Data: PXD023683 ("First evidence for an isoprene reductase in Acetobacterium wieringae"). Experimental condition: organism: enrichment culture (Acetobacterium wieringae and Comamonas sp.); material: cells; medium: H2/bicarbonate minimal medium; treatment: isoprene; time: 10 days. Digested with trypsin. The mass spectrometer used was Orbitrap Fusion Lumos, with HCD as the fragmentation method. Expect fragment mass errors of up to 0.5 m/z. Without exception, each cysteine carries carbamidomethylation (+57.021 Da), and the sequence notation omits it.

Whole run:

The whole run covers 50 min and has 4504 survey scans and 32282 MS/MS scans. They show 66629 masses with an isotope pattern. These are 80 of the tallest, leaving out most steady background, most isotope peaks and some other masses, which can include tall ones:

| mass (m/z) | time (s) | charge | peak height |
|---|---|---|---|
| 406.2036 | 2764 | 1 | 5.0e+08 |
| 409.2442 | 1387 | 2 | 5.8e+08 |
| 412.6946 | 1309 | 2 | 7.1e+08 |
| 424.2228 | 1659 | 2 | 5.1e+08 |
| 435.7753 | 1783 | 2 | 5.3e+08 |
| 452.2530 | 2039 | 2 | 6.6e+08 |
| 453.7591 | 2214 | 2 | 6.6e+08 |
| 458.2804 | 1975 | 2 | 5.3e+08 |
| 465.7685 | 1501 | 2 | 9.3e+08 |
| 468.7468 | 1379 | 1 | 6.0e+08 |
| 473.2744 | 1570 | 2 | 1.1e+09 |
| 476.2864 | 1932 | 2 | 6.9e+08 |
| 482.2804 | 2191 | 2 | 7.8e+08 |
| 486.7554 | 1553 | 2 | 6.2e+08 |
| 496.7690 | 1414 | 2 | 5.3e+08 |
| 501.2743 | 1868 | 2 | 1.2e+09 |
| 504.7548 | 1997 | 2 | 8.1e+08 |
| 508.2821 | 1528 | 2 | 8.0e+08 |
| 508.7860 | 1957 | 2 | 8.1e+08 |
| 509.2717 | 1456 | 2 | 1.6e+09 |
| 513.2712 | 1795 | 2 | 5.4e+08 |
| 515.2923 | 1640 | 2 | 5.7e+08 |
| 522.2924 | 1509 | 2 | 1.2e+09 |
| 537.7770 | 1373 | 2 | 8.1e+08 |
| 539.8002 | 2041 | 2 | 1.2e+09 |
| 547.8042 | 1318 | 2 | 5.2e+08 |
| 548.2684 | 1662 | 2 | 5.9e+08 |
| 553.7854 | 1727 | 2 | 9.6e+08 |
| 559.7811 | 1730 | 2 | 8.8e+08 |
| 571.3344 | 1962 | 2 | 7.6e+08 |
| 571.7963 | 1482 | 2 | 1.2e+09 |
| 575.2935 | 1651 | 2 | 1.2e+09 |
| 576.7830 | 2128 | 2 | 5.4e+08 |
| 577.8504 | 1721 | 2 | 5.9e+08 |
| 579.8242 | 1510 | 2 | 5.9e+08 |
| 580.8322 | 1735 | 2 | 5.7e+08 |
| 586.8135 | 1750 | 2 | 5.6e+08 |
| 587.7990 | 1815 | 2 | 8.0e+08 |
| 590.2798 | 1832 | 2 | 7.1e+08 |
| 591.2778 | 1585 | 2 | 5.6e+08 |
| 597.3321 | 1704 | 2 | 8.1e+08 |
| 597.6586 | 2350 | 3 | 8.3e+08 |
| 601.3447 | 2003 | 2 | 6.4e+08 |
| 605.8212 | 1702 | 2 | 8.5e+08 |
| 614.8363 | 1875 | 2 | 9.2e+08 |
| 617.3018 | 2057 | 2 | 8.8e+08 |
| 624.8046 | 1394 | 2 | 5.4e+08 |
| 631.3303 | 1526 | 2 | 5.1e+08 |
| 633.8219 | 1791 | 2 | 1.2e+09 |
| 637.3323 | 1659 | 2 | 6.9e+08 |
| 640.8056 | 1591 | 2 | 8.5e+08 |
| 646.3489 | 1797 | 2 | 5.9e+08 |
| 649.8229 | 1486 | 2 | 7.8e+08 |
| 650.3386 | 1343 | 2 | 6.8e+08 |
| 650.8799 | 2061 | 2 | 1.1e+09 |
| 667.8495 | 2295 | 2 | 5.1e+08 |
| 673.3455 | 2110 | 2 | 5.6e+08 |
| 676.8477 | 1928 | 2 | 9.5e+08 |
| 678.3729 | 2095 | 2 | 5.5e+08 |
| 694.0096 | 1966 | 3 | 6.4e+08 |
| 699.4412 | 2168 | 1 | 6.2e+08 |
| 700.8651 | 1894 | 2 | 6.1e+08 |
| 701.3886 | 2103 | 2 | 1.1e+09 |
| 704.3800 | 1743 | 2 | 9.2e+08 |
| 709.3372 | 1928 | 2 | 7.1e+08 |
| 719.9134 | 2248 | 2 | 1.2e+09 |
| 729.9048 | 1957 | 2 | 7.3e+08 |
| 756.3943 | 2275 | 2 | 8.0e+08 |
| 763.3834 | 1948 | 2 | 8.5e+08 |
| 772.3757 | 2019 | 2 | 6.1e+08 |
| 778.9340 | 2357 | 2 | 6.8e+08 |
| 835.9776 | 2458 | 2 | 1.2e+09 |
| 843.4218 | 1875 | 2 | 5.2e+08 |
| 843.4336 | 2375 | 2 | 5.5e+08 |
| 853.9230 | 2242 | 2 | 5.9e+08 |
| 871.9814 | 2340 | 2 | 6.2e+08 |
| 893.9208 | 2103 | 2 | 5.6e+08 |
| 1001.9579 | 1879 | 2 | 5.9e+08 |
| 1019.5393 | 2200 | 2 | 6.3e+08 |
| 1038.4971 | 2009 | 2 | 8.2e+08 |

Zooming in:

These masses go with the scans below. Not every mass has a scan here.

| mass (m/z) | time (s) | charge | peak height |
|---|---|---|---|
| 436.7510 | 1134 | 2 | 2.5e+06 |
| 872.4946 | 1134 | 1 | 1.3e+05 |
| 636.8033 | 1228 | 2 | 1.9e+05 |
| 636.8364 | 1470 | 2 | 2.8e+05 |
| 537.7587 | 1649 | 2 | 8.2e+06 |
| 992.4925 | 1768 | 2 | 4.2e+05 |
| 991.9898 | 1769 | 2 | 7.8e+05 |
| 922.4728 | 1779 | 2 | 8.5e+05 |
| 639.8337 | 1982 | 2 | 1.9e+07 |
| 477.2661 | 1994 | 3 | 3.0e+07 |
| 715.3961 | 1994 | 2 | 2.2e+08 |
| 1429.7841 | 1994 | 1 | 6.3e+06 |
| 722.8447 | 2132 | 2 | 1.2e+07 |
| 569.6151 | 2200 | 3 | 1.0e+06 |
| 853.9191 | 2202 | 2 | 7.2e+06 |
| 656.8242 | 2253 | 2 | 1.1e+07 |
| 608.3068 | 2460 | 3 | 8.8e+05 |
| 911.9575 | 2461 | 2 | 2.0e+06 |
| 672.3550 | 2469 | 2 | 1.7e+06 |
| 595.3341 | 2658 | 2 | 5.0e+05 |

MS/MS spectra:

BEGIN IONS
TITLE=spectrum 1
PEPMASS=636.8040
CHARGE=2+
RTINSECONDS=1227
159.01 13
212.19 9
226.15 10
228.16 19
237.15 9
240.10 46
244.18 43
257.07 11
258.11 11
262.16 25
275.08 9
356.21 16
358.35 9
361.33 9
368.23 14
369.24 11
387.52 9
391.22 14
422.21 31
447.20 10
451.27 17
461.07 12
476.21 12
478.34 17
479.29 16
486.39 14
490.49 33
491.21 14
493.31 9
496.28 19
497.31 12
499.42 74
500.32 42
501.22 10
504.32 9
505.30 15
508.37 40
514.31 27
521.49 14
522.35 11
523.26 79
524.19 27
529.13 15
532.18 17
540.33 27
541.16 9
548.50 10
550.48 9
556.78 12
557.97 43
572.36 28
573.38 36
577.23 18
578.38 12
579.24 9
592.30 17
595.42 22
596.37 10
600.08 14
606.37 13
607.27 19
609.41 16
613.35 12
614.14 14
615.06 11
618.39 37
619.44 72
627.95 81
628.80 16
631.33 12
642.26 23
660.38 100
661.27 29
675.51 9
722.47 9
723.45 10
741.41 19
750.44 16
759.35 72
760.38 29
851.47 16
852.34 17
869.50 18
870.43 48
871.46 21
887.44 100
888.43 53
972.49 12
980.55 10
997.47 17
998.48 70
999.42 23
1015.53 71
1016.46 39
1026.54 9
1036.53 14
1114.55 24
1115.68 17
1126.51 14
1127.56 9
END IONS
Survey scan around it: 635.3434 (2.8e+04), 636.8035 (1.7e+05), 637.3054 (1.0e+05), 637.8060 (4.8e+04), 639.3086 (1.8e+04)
Peak identities:
* 159.01 = b_2+
* 240.10 = b_3-H2O+
* 244.18 = y_2-H2O+
* 262.16 = y_2+
* 368.23 = b_4-H2O+
* 422.21 = y_3+
* 496.28 = b_5-H2O+
* 508.37 = y_8++
* 514.31 = b_5+
* 523.26 = y_4+
* 524.19 = y_4+ 13C
* 557.97 = y_9++
* 613.35 = b_6+
* 627.95 = prec-H2O++
* 642.26 = y_5-H2O+
* 660.38 = y_5+
* 661.27 = y_5+ 13C
* 741.41 = y_6-H2O+
* 750.44 = b_7+
* 759.35 = y_6+
* 760.38 = y_6+ 13C
* 851.47 = b_8+
* 887.44 = y_7+
* 888.43 = y_7+ 13C
* 997.47 = y_8-H2O+
* 1015.53 = y_8+
* 1016.46 = y_8+ 13C
* 1114.55 = y_9+
* 1115.68 = y_9+ 13C
* 1126.51 = b_10+
* 1127.56 = b_10+ 13C
Match: GTVQQVHTCDK - almost certain, 99%

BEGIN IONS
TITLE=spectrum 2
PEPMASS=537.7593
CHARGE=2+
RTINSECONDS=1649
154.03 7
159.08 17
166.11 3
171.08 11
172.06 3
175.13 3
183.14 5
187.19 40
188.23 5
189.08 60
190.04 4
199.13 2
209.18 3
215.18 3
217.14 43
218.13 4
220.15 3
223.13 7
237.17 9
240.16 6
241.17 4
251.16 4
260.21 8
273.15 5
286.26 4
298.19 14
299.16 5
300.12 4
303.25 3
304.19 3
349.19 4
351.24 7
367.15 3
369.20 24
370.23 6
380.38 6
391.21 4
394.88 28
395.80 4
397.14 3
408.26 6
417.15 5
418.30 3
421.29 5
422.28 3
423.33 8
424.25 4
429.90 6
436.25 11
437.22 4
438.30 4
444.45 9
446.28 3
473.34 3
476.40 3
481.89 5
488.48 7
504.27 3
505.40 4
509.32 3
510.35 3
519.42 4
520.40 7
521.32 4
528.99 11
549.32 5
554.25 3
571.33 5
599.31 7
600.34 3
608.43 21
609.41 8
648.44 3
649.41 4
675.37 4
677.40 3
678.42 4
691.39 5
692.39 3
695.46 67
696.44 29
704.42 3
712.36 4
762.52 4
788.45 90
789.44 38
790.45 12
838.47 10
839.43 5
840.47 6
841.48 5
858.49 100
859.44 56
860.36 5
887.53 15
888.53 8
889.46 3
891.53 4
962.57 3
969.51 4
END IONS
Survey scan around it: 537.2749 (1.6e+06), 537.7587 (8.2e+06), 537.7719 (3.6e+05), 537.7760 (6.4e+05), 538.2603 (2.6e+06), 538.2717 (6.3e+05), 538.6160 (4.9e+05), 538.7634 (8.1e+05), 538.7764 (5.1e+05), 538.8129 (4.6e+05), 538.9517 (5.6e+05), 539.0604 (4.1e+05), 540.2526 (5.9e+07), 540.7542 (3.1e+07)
Peak identities:
* 189.08 = a_2+
* 199.13 = b_2-H2O+
* 217.14 = b_2+
* 260.21 = y_2+
* 423.33 = y_3+
* 528.99 = prec-H2O++
* 608.43 = y_5+
* 609.41 = y_5+ 13C
* 677.40 = y_6-H2O+
* 678.42 = y_6-NH3+
* 695.46 = y_6+
* 696.44 = y_6+ 13C
* 840.47 = y_7-H2O+
* 858.49 = y_7+
* 859.44 = y_7+ 13C
* 969.51 = y_8-H2O+
Match: SEYSANYLK - highly likely, 90%

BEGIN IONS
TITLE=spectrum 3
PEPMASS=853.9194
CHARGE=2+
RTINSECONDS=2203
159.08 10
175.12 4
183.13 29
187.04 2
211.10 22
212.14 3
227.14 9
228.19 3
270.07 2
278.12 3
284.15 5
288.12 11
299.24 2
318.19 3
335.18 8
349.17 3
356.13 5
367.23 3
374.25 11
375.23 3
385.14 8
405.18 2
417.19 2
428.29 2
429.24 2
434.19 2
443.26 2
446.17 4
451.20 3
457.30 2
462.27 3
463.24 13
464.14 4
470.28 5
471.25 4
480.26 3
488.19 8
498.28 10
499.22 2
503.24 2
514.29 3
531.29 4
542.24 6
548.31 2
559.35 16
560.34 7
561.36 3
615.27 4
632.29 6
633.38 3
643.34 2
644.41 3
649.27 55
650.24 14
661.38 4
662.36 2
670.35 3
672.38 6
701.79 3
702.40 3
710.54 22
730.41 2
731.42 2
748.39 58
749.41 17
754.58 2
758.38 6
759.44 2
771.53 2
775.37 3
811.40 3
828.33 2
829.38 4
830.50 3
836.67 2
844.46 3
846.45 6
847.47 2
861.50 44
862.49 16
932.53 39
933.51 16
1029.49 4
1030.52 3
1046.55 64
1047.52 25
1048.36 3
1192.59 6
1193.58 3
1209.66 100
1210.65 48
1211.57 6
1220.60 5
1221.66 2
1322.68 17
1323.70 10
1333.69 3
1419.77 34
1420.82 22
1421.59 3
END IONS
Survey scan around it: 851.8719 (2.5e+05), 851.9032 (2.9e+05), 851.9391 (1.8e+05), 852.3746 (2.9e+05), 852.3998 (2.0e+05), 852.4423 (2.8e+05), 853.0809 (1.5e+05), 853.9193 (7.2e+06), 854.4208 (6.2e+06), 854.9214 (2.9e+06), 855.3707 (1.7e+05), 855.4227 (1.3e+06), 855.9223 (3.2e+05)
Peak identities:
* 175.12 = y_1+
* 270.07 = b_3-H2O+
* 288.12 = b_3+
* 318.19 = y_2-NH3+
* 335.18 = y_2+
* 367.23 = b_4-H2O+
* 385.14 = b_4+
* 446.17 = y_3-NH3+
* 463.24 = y_3+
* 464.14 = y_3+ 13C
* 470.28 = a_5+
* 480.26 = b_5-H2O+
* 498.28 = b_5+
* 499.22 = b_5+ 13C
* 632.29 = y_4-NH3+
* 643.34 = b_6-H2O+
* 649.27 = y_4+
* 650.24 = y_4+ 13C
* 661.38 = b_6+
* 710.54 = y_11++
* 730.41 = y_5-H2O+
* 748.39 = y_5+
* 749.41 = y_5+ 13C
* 758.38 = b_7-NH3+
* 759.44 = b_7-NH3+ 13C
* 775.37 = b_7+
* 828.33 = b_8-H2O+
* 829.38 = b_8-NH3+
* 830.50 = b_8-NH3+ 13C
* 844.46 = y_6-NH3+
* 846.45 = b_8+
* 847.47 = b_8+ 13C
* 861.50 = y_6+
* 862.49 = y_6+ 13C
* 932.53 = y_7+
* 933.51 = y_7+ 13C
* 1029.49 = y_8-NH3+
* 1030.52 = y_8-NH3+ 13C
* 1046.55 = y_8+
* 1047.52 = y_8+ 13C
* 1192.59 = y_9-NH3+
* 1193.58 = y_9-NH3+ 13C
* 1209.66 = y_9+
* 1210.65 = y_9+ 13C
* 1322.68 = y_10+
* 1323.70 = y_10+ 13C
* 1419.77 = y_11+
* 1420.82 = y_11+ 13C
Match: TGEPIYNAIVWQCR - almost certain, 99%

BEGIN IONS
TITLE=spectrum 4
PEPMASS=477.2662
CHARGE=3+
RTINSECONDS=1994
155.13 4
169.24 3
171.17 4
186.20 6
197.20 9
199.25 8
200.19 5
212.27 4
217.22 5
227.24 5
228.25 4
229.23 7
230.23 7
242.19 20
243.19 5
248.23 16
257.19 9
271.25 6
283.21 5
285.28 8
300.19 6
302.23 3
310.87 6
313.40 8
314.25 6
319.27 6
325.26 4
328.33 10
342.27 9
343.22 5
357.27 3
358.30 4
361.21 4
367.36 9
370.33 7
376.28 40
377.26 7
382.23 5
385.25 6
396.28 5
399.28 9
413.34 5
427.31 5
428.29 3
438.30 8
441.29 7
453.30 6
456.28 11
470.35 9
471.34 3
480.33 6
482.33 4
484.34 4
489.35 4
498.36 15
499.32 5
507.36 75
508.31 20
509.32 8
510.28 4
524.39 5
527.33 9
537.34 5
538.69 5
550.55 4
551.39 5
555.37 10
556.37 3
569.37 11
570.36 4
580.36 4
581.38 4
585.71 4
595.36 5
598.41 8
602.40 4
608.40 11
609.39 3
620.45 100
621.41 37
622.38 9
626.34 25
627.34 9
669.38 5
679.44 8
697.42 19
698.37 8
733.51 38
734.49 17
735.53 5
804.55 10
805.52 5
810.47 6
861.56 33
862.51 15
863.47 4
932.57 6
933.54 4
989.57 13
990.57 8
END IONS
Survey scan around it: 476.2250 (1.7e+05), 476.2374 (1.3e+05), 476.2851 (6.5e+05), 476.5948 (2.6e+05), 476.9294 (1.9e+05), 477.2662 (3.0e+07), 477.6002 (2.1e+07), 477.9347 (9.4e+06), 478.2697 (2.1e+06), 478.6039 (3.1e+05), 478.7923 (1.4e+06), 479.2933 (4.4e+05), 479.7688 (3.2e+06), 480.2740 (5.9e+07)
Peak identities:
* 242.19 = b_3+
* 248.23 = y_2+
* 319.27 = y_3+
* 342.27 = a_5+
* 367.36 = y_7++
* 370.33 = b_5+
* 376.28 = y_4+
* 377.26 = y_4+ 13C
* 441.29 = b_6+
* 470.35 = a_7+
* 480.33 = b_7-H2O+
* 489.35 = y_5-H2O+
* 498.36 = b_7+
* 499.32 = b_7+ 13C
* 507.36 = y_5+
* 508.31 = y_5+ 13C
* 569.37 = b_8+
* 570.36 = b_8+ 13C
* 602.40 = y_6-H2O+
* 608.40 = b_9-H2O+
* 609.39 = b_9-H2O+ 13C
* 620.45 = y_6+
* 621.41 = y_6+ 13C
* 626.34 = b_9+
* 627.34 = b_9+ 13C
* 697.42 = b_10+
* 698.37 = b_10+ 13C
* 733.51 = y_7+
* 734.49 = y_7+ 13C
* 804.55 = y_8+
* 805.52 = y_8+ 13C
* 810.47 = b_11+
* 861.56 = y_9+
* 862.51 = y_9+ 13C
* 932.57 = y_10+
* 933.54 = y_10+ 13C
* 989.57 = y_11+
* 990.57 = y_11+ 13C
Match: AAVAGAGAGAIIMGATK - almost certain, 99%

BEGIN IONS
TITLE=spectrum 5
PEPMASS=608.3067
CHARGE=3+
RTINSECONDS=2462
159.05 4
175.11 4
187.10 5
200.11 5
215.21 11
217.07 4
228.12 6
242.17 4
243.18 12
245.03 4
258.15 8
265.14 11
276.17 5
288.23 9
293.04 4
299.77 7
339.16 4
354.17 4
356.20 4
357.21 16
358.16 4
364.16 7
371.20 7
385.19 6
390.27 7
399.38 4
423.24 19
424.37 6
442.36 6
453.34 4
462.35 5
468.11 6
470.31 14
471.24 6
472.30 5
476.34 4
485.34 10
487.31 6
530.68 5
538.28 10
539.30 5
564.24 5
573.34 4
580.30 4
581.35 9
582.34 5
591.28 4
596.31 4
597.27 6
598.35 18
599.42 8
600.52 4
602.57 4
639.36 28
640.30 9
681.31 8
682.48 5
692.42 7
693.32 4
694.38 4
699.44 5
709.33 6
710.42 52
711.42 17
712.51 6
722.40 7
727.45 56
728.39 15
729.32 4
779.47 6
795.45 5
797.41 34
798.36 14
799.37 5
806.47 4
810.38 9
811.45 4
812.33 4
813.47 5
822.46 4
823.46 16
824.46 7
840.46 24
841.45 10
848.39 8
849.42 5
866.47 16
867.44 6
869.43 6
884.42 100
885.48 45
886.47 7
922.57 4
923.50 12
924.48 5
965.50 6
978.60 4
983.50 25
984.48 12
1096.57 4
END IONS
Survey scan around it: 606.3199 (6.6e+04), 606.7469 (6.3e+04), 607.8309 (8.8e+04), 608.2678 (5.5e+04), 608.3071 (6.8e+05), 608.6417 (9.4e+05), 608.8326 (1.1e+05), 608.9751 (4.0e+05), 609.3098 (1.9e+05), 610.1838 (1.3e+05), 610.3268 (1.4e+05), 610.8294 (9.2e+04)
Peak identities:
* 215.21 = a_2+
* 243.18 = b_2+
* 258.15 = y_2-H2O+
* 276.17 = y_2+
* 339.16 = b_3-H2O+
* 357.21 = b_3+
* 358.16 = b_3+ 13C
* 423.24 = y_3+
* 424.37 = y_3+ 13C
* 470.31 = b_4+
* 471.24 = b_4+ 13C
* 538.28 = y_4+
* 580.30 = b_5-H2O+
* 581.35 = b_5-NH3+
* 582.34 = b_5-NH3+ 13C
* 598.35 = b_5+
* 599.42 = b_5+ 13C
* 639.36 = y_5+
* 640.30 = y_5+ 13C
* 710.42 = y_6+
* 711.42 = y_6+ 13C
* 727.45 = b_6+
* 728.39 = b_6+ 13C
* 797.41 = y_7+
* 798.36 = y_7+ 13C
* 822.46 = b_7-H2O+
* 823.46 = b_7-NH3+
* 824.46 = b_7-NH3+ 13C
* 840.46 = b_7+
* 841.45 = b_7+ 13C
* 866.47 = y_8-H2O+
* 884.42 = y_8+
* 885.48 = y_8+ 13C
* 983.50 = y_9+
* 984.48 = y_9+ 13C
* 1096.57 = y_10+
Match: LENLQELVSSATDFEK - almost certain, 99%

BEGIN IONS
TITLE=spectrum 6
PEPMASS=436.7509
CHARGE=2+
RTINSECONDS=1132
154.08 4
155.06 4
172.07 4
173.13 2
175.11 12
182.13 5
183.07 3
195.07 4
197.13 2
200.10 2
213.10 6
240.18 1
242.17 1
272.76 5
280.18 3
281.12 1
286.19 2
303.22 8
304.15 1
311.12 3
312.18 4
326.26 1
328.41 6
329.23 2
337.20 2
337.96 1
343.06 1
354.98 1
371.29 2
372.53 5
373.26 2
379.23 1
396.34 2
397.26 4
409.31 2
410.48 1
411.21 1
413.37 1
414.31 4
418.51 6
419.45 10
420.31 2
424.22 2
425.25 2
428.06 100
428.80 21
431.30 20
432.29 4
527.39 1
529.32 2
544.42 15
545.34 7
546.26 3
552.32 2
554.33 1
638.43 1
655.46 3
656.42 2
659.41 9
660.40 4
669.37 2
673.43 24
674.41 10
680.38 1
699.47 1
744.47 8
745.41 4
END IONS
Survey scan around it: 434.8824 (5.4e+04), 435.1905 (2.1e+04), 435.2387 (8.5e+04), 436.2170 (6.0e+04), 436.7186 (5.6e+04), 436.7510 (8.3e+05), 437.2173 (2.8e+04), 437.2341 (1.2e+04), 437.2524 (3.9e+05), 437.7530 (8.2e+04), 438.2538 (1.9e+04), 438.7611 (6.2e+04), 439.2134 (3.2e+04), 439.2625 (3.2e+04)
Peak identities:
* 172.07 = a_2+
* 175.11 = y_1+
* 182.13 = b_2-H2O+
* 200.10 = b_2+
* 272.76 = y_4++
* 303.22 = y_2+
* 311.12 = b_3-H2O+
* 312.18 = b_3-NH3+
* 337.20 = y_5++
* 428.06 = prec-H2O++
* 431.30 = y_3+
* 432.29 = y_3+ 13C
* 544.42 = y_4+
* 545.34 = y_4+ 13C
* 655.46 = y_5-H2O+
* 673.43 = y_5+
* 674.41 = y_5+ 13C
* 744.47 = y_6+
* 745.41 = y_6+ 13C
Match: QAEIQKR - highly likely, 90%

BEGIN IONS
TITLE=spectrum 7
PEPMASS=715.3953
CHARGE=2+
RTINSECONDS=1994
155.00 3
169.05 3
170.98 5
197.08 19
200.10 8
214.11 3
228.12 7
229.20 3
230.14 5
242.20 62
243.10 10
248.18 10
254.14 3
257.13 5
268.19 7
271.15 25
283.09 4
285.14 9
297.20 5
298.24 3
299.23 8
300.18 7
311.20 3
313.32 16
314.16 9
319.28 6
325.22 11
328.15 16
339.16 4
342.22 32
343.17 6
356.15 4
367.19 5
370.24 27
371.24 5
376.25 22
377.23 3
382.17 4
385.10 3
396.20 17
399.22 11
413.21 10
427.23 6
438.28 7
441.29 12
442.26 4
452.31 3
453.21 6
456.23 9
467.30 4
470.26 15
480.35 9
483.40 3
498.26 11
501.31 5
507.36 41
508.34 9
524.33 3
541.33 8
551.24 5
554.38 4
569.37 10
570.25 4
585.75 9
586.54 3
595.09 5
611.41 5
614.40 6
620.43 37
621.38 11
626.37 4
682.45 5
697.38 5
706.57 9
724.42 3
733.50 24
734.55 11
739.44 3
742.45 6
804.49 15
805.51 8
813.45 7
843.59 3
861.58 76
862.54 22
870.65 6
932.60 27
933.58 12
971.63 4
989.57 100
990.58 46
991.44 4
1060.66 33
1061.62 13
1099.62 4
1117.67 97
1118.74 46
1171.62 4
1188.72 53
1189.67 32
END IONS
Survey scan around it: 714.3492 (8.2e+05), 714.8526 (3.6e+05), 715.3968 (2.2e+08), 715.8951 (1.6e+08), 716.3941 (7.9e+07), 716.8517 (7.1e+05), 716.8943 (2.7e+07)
Same neutral mass as scan 4, in a different charge state and at about the same time. Shared peaks include that scan's y_4+, y_5+, y_6+, y_7+, y_8+, y_9+, y_10+ and y_11+.
Peak identities:
* 230.14 = y_2-H2O+
* 242.20 = b_3+
* 248.18 = y_2+
* 313.32 = b_4+
* 319.28 = y_3+
* 370.24 = b_5+
* 371.24 = b_5+ 13C
* 376.25 = y_4+
* 377.23 = y_4+ 13C
* 441.29 = b_6+
* 442.26 = b_6+ 13C
* 470.26 = a_7+
* 480.35 = b_7-H2O+
* 498.26 = b_7+
* 507.36 = y_5+
* 508.34 = y_5+ 13C
* 569.37 = b_8+
* 570.25 = b_8+ 13C
* 620.43 = y_6+
* 621.38 = y_6+ 13C
* 626.37 = b_9+
* 697.38 = b_10+
* 706.57 = prec-H2O++
* 733.50 = y_7+
* 734.55 = y_7+ 13C
* 804.49 = y_8+
* 805.51 = y_8+ 13C
* 843.59 = y_9-H2O+
* 861.58 = y_9+
* 862.54 = y_9+ 13C
* 932.60 = y_10+
* 933.58 = y_10+ 13C
* 971.63 = y_11-H2O+
* 989.57 = y_11+
* 990.58 = y_11+ 13C
* 1060.66 = y_12+
* 1061.62 = y_12+ 13C
* 1099.62 = y_13-H2O+
* 1117.67 = y_13+
* 1118.74 = y_13+ 13C
* 1188.72 = y_14+
* 1189.67 = y_14+ 13C
Match: AAVAGAGAGAIIMGATK - almost certain, 99%

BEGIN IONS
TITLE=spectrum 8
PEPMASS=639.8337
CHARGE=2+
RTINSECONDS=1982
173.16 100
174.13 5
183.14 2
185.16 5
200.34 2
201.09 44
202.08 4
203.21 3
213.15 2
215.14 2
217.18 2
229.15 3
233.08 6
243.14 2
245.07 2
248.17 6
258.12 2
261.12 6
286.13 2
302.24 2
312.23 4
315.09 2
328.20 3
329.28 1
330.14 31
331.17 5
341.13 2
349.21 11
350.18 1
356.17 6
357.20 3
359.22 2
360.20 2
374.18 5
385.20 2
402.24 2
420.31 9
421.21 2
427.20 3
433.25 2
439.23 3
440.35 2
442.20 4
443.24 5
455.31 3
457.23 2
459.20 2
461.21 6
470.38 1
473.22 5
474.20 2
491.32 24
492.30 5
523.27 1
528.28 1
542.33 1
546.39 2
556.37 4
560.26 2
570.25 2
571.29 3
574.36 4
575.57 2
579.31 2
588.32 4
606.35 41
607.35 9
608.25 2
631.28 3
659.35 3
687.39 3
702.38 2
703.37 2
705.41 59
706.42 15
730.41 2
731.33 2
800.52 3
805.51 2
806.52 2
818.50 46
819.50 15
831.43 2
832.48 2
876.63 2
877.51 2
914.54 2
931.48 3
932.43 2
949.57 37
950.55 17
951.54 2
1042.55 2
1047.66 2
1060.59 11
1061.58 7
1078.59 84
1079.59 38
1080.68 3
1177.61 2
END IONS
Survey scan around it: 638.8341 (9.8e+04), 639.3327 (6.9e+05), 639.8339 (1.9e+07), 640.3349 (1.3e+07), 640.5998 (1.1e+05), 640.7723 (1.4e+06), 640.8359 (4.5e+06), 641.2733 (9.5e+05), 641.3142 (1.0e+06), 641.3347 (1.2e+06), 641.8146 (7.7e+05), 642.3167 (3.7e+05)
Peak identities:
* 173.16 = a_2+
* 201.09 = b_2+
* 248.17 = y_2+
* 312.23 = b_3-H2O+
* 330.14 = b_3+
* 349.21 = y_3+
* 350.18 = y_3+ 13C
* 402.24 = y_4-H2O+
* 420.31 = y_4+
* 421.21 = y_4+ 13C
* 443.24 = b_4-H2O+
* 461.21 = b_4+
* 473.22 = y_5-H2O+
* 474.20 = y_5-H2O+ 13C
* 491.32 = y_5+
* 492.30 = y_5+ 13C
* 546.39 = a_5+
* 556.37 = b_5-H2O+
* 574.36 = b_5+
* 588.32 = y_6-H2O+
* 606.35 = y_6+
* 607.35 = y_6+ 13C
* 687.39 = y_7-H2O+
* 705.41 = y_7+
* 706.42 = y_7+ 13C
* 800.52 = y_8-H2O+
* 818.50 = y_8+
* 819.50 = y_8+ 13C
* 931.48 = y_9-H2O+
* 932.43 = y_9-H2O+ 13C
* 949.57 = y_9+
* 950.55 = y_9+ 13C
* 1060.59 = y_10-H2O+
* 1078.59 = y_10+
* 1079.59 = y_10+ 13C
Match: TVEMLVDAATTK - almost certain, 99%

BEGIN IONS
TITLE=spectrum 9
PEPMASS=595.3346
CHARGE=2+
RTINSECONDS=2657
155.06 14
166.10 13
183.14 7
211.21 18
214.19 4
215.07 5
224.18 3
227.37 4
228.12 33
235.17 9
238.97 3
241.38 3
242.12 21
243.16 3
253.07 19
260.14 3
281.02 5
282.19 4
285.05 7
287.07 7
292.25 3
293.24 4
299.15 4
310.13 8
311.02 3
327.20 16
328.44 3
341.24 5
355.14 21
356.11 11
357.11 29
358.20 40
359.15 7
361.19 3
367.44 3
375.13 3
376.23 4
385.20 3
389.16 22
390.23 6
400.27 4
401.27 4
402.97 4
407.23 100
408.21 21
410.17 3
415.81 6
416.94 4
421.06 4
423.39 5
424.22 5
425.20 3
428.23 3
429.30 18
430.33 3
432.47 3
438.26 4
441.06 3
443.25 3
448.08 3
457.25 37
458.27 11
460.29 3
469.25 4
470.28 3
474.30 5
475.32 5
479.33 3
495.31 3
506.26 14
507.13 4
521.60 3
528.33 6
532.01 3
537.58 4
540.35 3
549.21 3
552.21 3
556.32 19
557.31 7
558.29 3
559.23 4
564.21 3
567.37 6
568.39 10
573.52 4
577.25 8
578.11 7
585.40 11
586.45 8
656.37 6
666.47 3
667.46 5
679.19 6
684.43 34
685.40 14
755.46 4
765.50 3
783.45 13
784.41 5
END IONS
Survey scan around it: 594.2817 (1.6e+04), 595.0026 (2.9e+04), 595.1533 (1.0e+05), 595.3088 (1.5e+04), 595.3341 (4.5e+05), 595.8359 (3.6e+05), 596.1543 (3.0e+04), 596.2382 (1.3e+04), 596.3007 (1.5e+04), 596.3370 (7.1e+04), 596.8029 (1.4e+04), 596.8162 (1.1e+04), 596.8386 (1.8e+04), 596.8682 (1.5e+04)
Peak identities:
* 166.10 = y_1+
* 211.21 = b_2-NH3+
* 228.12 = b_2+
* 235.17 = y_2-H2O+
* 253.07 = y_2+
* 327.20 = b_3+
* 389.16 = y_4-H2O+
* 390.23 = y_4-H2O+ 13C
* 407.23 = y_4+
* 408.21 = y_4+ 13C
* 424.22 = b_4+
* 506.26 = y_5+
* 507.13 = y_5+ 13C
* 684.43 = b_6+
* 685.40 = b_6+ 13C
* 765.50 = b_7-H2O+
* 783.45 = b_7+
* 784.41 = b_7+ 13C
Match: VQVPIFVPGSF - almost certain, 99%

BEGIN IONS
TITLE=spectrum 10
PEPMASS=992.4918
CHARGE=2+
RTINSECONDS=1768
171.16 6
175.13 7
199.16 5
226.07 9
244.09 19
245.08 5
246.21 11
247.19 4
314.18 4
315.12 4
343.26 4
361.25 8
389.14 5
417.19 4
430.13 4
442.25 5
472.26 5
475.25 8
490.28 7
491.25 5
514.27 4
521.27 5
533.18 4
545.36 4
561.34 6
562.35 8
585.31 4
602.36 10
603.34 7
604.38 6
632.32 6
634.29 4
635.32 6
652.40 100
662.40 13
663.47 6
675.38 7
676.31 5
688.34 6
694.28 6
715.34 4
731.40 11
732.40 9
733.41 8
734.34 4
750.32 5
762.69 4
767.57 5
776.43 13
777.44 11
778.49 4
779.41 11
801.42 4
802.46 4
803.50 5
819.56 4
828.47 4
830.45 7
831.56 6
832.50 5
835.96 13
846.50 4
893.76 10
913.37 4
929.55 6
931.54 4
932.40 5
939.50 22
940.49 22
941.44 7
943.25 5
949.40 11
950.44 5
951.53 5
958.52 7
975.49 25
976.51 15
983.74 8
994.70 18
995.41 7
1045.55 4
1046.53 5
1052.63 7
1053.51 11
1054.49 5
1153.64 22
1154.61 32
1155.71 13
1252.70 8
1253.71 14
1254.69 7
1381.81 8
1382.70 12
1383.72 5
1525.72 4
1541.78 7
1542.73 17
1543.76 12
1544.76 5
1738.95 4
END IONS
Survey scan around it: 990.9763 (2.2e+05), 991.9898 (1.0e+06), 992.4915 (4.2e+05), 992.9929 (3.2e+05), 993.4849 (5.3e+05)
Peak identities:
* 171.16 = a_2+
* 199.16 = b_2+
* 246.21 = y_2+
* 314.18 = b_3+
* 343.26 = y_3-H2O+
* 361.25 = y_3+
* 442.25 = b_4+
* 472.26 = y_4-H2O+
* 490.28 = y_4+
* 561.34 = y_5+
* 585.31 = b_5-NH3+
* 602.36 = b_5+
* 675.38 = y_6+
* 731.40 = b_6+
* 776.43 = y_7+
* 802.46 = a_7+
* 830.45 = b_7+
* 931.54 = b_8+
* 939.50 = y_8+
* 1052.63 = y_9+
* 1153.64 = y_10+
* 1252.70 = y_11+
* 1381.81 = y_12+
* 1541.78 = y_13+
Match: VVDKCEVTIYTNAEDVK picked at isotope +1 - more likely than not, 75%; alternatively VVDKCEVTIYTN[Deamidated]AEDVK - less likely, 25%

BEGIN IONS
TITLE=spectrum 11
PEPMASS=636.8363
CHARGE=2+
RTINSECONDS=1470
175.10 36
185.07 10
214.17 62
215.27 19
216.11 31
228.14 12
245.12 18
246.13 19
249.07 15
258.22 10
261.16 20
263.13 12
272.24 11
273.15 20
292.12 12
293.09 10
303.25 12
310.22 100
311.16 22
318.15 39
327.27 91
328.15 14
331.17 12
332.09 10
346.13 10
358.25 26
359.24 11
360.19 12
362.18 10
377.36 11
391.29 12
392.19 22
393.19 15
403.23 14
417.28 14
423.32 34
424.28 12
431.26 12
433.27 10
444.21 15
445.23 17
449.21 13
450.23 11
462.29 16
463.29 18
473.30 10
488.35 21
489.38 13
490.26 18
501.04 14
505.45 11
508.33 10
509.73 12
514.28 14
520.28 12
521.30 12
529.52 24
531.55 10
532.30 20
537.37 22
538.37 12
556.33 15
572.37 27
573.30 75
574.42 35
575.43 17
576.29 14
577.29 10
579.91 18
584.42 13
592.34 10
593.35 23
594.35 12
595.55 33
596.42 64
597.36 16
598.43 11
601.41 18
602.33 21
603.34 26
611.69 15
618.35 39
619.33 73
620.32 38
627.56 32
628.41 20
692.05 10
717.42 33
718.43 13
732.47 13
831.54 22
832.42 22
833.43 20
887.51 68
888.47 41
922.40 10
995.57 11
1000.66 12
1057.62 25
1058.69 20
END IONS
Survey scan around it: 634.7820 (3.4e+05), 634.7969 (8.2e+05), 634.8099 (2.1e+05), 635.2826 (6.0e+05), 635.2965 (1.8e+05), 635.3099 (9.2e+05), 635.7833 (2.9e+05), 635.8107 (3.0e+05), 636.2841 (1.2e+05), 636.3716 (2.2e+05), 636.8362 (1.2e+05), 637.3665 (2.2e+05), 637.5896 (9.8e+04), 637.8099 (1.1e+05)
Peak identities:
* 175.10 = y_1+
* 216.11 = b_2+
* 245.12 = a_3+
* 273.15 = b_3+
* 303.25 = y_2+
* 358.25 = a_4+
* 417.28 = y_3+
* 488.35 = y_4+
* 529.52 = y_10++
* 556.33 = b_6+
* 602.33 = y_5+
* 627.56 = prec-H2O++
* 717.42 = y_6+
* 718.43 = y_6+ 13C
* 887.51 = y_8+
* 888.47 = y_8+ 13C
* 1000.66 = y_9+
* 1057.62 = y_10+
* 1058.69 = y_10+ 13C
Match: NTGIGIN[Deamidated]NANKR - about even, 50%; alternatively NTGIGINN[Deamidated]ANKR - about even, 45%

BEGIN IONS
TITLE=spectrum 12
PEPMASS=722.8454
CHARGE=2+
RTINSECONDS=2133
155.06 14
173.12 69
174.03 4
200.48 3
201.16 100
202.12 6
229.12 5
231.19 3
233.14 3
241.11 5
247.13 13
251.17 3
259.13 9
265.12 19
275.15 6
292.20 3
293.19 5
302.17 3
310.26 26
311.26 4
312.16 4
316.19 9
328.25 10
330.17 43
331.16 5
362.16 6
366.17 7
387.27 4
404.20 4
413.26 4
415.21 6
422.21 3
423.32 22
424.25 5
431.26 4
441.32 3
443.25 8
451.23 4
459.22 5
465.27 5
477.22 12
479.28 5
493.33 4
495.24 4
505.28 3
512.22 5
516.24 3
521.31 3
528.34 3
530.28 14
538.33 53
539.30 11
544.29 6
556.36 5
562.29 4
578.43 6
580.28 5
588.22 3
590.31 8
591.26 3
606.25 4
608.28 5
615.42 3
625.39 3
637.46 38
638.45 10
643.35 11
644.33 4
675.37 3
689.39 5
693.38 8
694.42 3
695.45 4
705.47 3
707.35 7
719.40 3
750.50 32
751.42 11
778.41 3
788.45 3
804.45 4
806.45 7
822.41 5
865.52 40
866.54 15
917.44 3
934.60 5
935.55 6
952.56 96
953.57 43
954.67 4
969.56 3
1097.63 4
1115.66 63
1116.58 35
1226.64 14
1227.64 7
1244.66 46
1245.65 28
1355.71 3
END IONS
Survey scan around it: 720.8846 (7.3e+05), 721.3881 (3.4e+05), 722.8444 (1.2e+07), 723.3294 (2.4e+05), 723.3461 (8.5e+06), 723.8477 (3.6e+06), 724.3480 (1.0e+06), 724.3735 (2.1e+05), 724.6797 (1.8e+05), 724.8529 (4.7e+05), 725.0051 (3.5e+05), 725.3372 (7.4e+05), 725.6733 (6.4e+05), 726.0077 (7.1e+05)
Peak identities:
* 173.12 = a_2+
* 201.16 = b_2+
* 292.20 = y_2-H2O+
* 293.19 = y_2-NH3+
* 302.17 = a_3+
* 310.26 = y_2+
* 312.16 = b_3-H2O+
* 330.17 = b_3+
* 423.32 = y_3+
* 424.25 = y_3+ 13C
* 465.27 = a_4+
* 477.22 = y_8++
* 493.33 = b_4+
* 521.31 = y_4-NH3+
* 538.33 = y_4+
* 539.30 = y_4+ 13C
* 562.29 = b_5-H2O+
* 580.28 = b_5+
* 637.46 = y_5+
* 638.45 = y_5+ 13C
* 695.45 = b_6+
* 750.50 = y_6+
* 751.42 = y_6+ 13C
* 865.52 = y_7+
* 866.54 = y_7+ 13C
* 934.60 = y_8-H2O+
* 935.55 = y_8-NH3+
* 952.56 = y_8+
* 953.57 = y_8+ 13C
* 1097.63 = y_9-H2O+
* 1115.66 = y_9+
* 1116.58 = y_9+ 13C
* 1226.64 = y_10-H2O+
* 1244.66 = y_10+
* 1245.65 = y_10+ 13C
* 1355.71 = y_11-H2O+
Match: AEEYSDLVDLYK - almost certain, 99%

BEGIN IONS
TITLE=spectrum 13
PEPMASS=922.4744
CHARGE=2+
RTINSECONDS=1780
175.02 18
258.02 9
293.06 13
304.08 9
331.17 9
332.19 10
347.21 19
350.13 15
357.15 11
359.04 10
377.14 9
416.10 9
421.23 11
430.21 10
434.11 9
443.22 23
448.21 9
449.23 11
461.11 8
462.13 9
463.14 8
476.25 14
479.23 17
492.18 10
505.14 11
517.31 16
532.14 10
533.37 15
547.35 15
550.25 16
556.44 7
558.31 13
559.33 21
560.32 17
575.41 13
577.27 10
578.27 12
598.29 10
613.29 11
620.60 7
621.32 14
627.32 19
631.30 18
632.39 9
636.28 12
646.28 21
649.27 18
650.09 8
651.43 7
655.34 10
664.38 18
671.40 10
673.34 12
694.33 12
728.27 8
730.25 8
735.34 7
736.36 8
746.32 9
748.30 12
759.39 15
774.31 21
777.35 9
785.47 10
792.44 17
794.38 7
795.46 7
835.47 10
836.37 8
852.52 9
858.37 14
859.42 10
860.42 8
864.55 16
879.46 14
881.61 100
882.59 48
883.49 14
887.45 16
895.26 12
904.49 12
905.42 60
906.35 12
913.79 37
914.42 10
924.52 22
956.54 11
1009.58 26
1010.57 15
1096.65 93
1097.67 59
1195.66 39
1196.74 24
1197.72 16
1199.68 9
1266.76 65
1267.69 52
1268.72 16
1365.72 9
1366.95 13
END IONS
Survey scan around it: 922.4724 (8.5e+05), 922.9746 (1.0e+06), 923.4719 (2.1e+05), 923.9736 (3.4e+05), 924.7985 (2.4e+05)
Peak identities:
* 175.02 = y_1+
* 332.19 = b_3-H2O+
* 350.13 = b_3+
* 443.22 = y_3+
* 461.11 = b_4-H2O+
* 479.23 = b_4+
* 550.25 = a_5+
* 556.44 = y_4+
* 578.27 = b_5+
* 621.32 = a_6+
* 631.30 = b_6-H2O+
* 632.39 = b_6-H2O+ 13C
* 649.27 = b_6+
* 650.09 = b_6+ 13C
* 655.34 = y_5+
* 748.30 = b_7+
* 835.47 = b_8+ or b_15++
* 881.61 = y_7+
* 882.59 = y_7+ 13C
* 913.79 = prec-H2O++
* 1009.58 = y_8+
* 1010.57 = y_8+ 13C
* 1096.65 = y_9+
* 1097.67 = y_9+ 13C
* 1195.66 = y_10+
* 1196.74 = y_10+ 13C
* 1266.76 = y_11+
* 1267.69 = y_11+ 13C
* 1365.72 = y_12+
Match: EGYEVAVSKPEVIMHR - almost certain, 99%

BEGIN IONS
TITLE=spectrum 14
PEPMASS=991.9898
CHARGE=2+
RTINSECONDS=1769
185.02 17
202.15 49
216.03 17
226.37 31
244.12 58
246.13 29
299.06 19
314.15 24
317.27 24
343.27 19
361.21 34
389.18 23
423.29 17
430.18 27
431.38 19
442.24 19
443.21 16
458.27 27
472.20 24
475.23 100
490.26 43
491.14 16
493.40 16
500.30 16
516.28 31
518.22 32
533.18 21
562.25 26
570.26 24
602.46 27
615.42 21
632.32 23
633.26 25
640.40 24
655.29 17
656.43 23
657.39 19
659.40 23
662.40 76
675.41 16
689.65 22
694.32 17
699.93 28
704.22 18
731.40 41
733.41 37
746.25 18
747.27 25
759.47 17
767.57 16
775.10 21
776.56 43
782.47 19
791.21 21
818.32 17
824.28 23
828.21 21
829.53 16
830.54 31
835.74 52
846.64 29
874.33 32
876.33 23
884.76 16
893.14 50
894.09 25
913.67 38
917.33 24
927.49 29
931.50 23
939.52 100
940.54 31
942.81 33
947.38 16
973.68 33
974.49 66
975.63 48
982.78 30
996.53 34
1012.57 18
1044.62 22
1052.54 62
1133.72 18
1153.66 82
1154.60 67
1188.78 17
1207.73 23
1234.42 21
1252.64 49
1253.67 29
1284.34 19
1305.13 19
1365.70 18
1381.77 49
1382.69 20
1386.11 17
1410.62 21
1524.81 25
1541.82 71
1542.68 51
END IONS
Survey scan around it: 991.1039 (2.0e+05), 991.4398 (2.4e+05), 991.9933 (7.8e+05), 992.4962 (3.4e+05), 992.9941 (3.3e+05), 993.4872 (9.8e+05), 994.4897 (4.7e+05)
Peak identities:
* 246.13 = y_2+
* 314.15 = b_3+
* 343.27 = y_3-H2O+
* 361.21 = y_3+
* 442.24 = b_4+
* 490.26 = y_4+
* 491.14 = y_4+ 13C
* 602.46 = b_5+
* 675.41 = y_6+
* 731.40 = b_6+
* 776.56 = y_7+
* 830.54 = b_7+
* 835.74 = y_14++
* 893.14 = y_15++
* 931.50 = b_8+
* 939.52 = y_8+
* 940.54 = y_8+ 13C
* 942.81 = y_16++
* 982.78 = prec-H2O++
* 1044.62 = b_9+
* 1052.54 = y_9+
* 1153.66 = y_10+
* 1154.60 = y_10+ 13C
* 1207.73 = b_10+
* 1252.64 = y_11+
* 1253.67 = y_11+ 13C
* 1381.77 = y_12+
* 1382.69 = y_12+ 13C
* 1541.82 = y_13+
* 1542.68 = y_13+ 13C
Match: VVDKCEVTIYTNAEDVK - almost certain, 99%

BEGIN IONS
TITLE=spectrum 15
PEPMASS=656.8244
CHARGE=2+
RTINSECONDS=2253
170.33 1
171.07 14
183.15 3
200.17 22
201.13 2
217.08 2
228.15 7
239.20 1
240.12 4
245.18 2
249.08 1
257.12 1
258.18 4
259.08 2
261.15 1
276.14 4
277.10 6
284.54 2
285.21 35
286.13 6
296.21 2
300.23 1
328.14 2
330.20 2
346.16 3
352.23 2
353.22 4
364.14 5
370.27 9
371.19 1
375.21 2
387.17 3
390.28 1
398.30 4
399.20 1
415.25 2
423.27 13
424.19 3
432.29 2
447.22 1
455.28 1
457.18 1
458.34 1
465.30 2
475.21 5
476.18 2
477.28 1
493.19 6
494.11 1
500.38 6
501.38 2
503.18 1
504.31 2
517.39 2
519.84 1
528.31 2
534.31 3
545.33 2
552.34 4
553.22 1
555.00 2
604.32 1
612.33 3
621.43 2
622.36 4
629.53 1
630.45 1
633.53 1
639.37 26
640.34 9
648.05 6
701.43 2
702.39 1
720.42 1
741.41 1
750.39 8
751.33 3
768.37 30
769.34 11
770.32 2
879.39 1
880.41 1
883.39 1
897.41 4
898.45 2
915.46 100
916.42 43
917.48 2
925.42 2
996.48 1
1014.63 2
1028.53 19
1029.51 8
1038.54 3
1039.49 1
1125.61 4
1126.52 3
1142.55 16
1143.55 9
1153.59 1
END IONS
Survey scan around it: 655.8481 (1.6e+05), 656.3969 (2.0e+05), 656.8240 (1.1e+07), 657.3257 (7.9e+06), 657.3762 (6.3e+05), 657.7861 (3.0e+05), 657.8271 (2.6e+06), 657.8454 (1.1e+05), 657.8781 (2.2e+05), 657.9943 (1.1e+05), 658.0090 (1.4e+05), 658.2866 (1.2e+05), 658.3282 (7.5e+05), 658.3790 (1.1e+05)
Peak identities:
* 171.07 = b_2+
* 258.18 = y_2-H2O+
* 276.14 = y_2+
* 285.21 = b_3+
* 370.27 = a_4+
* 398.30 = b_4+
* 399.20 = b_4+ 13C
* 423.27 = y_3+
* 424.19 = y_3+ 13C
* 534.31 = y_4-H2O+
* 545.33 = b_5+
* 552.34 = y_4+
* 553.22 = y_4+ 13C
* 622.36 = y_5-NH3+
* 639.37 = y_5+
* 640.34 = y_5+ 13C
* 648.05 = prec-H2O++
* 750.39 = y_6-H2O+
* 768.37 = y_6+
* 769.34 = y_6+ 13C
* 897.41 = y_7-H2O+
* 915.46 = y_7+
* 916.42 = y_7+ 13C
* 1028.53 = y_8+
* 1029.51 = y_8+ 13C
* 1125.61 = y_9-NH3+
* 1126.52 = y_9-NH3+ 13C
* 1142.55 = y_9+
* 1143.55 = y_9+ 13C
Match: GLNIFESEFEK - almost certain, 99%

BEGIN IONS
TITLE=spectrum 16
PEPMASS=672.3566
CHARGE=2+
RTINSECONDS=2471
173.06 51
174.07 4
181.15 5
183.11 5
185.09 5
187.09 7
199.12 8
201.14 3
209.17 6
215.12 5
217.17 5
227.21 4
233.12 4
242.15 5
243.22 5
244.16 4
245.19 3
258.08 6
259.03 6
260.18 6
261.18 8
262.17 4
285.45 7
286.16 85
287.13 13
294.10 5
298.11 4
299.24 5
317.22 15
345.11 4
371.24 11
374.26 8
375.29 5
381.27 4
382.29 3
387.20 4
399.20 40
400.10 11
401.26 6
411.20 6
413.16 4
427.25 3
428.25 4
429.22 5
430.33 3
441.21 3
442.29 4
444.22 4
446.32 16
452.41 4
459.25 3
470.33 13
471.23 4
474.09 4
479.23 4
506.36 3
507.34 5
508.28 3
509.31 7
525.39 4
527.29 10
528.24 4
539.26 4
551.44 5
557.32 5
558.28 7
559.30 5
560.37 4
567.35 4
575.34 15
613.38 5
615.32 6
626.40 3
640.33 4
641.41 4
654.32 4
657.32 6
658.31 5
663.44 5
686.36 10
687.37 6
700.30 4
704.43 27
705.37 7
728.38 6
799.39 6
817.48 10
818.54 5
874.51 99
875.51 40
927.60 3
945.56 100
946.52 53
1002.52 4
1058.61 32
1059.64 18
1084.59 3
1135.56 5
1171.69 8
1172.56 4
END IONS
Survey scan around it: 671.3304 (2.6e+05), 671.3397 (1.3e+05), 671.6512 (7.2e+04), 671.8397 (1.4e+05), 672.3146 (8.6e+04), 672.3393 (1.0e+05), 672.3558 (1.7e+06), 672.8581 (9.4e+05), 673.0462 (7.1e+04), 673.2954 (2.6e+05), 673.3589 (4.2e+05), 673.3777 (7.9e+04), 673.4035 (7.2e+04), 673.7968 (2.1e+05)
Peak identities:
* 173.06 = b_1+
* 260.18 = y_2+
* 286.16 = b_2+
* 299.24 = y_3-H2O+
* 317.22 = y_3+
* 371.24 = a_3+
* 381.27 = b_3-H2O+
* 399.20 = b_3+
* 400.10 = b_3+ 13C
* 428.25 = y_4-H2O+
* 442.29 = a_4+
* 446.32 = y_4+
* 470.33 = b_4+
* 471.23 = b_4+ 13C
* 509.31 = b_5-H2O+
* 527.29 = b_5+
* 528.24 = b_5+ 13C
* 557.32 = y_5-H2O+
* 558.28 = y_5-NH3+
* 575.34 = y_5+
* 640.33 = b_6+
* 686.36 = y_6-H2O+
* 704.43 = y_6+
* 705.37 = y_6+ 13C
* 817.48 = y_7+
* 818.54 = y_7+ 13C
* 874.51 = y_8+
* 875.51 = y_8+ 13C
* 927.60 = y_9-H2O+
* 945.56 = y_9+
* 946.52 = y_9+ 13C
* 1058.61 = y_10+
* 1059.64 = y_10+ 13C
* 1084.59 = b_10+
* 1171.69 = y_11+
* 1172.56 = y_11+ 13C
Match: [Carbamyl]-EIIAGIEEEGLK - highly likely, 90%

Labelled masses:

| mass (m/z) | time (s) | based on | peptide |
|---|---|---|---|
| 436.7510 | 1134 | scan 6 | QAEIQKR |
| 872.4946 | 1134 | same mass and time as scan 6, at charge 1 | QAEIQKR |
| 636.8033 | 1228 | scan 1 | GTVQQVHTCDK |
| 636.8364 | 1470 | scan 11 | NTGIGIN[Deamidated]NANKR (site uncertain) |
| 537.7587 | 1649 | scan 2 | SEYSANYLK |
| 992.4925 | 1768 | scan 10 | VVDKCEVTIYTNAEDVK picked at isotope +1 (uncertain) |
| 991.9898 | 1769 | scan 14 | VVDKCEVTIYTNAEDVK |
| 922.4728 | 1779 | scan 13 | EGYEVAVSKPEVIMHR |
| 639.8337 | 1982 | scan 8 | TVEMLVDAATTK |
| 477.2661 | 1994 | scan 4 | AAVAGAGAGAIIMGATK |
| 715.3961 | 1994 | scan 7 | AAVAGAGAGAIIMGATK |
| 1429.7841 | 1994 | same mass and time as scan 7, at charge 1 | AAVAGAGAGAIIMGATK |
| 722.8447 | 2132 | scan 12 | AEEYSDLVDLYK |
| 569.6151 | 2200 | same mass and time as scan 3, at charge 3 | TGEPIYNAIVWQCR |
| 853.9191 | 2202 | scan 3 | TGEPIYNAIVWQCR |
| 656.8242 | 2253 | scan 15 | GLNIFESEFEK |
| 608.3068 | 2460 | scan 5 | LENLQELVSSATDFEK |
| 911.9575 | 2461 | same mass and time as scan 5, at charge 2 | LENLQELVSSATDFEK |
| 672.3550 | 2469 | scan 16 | [Carbamyl]-EIIAGIEEEGLK |
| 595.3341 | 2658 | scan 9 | VQVPIFVPGSF |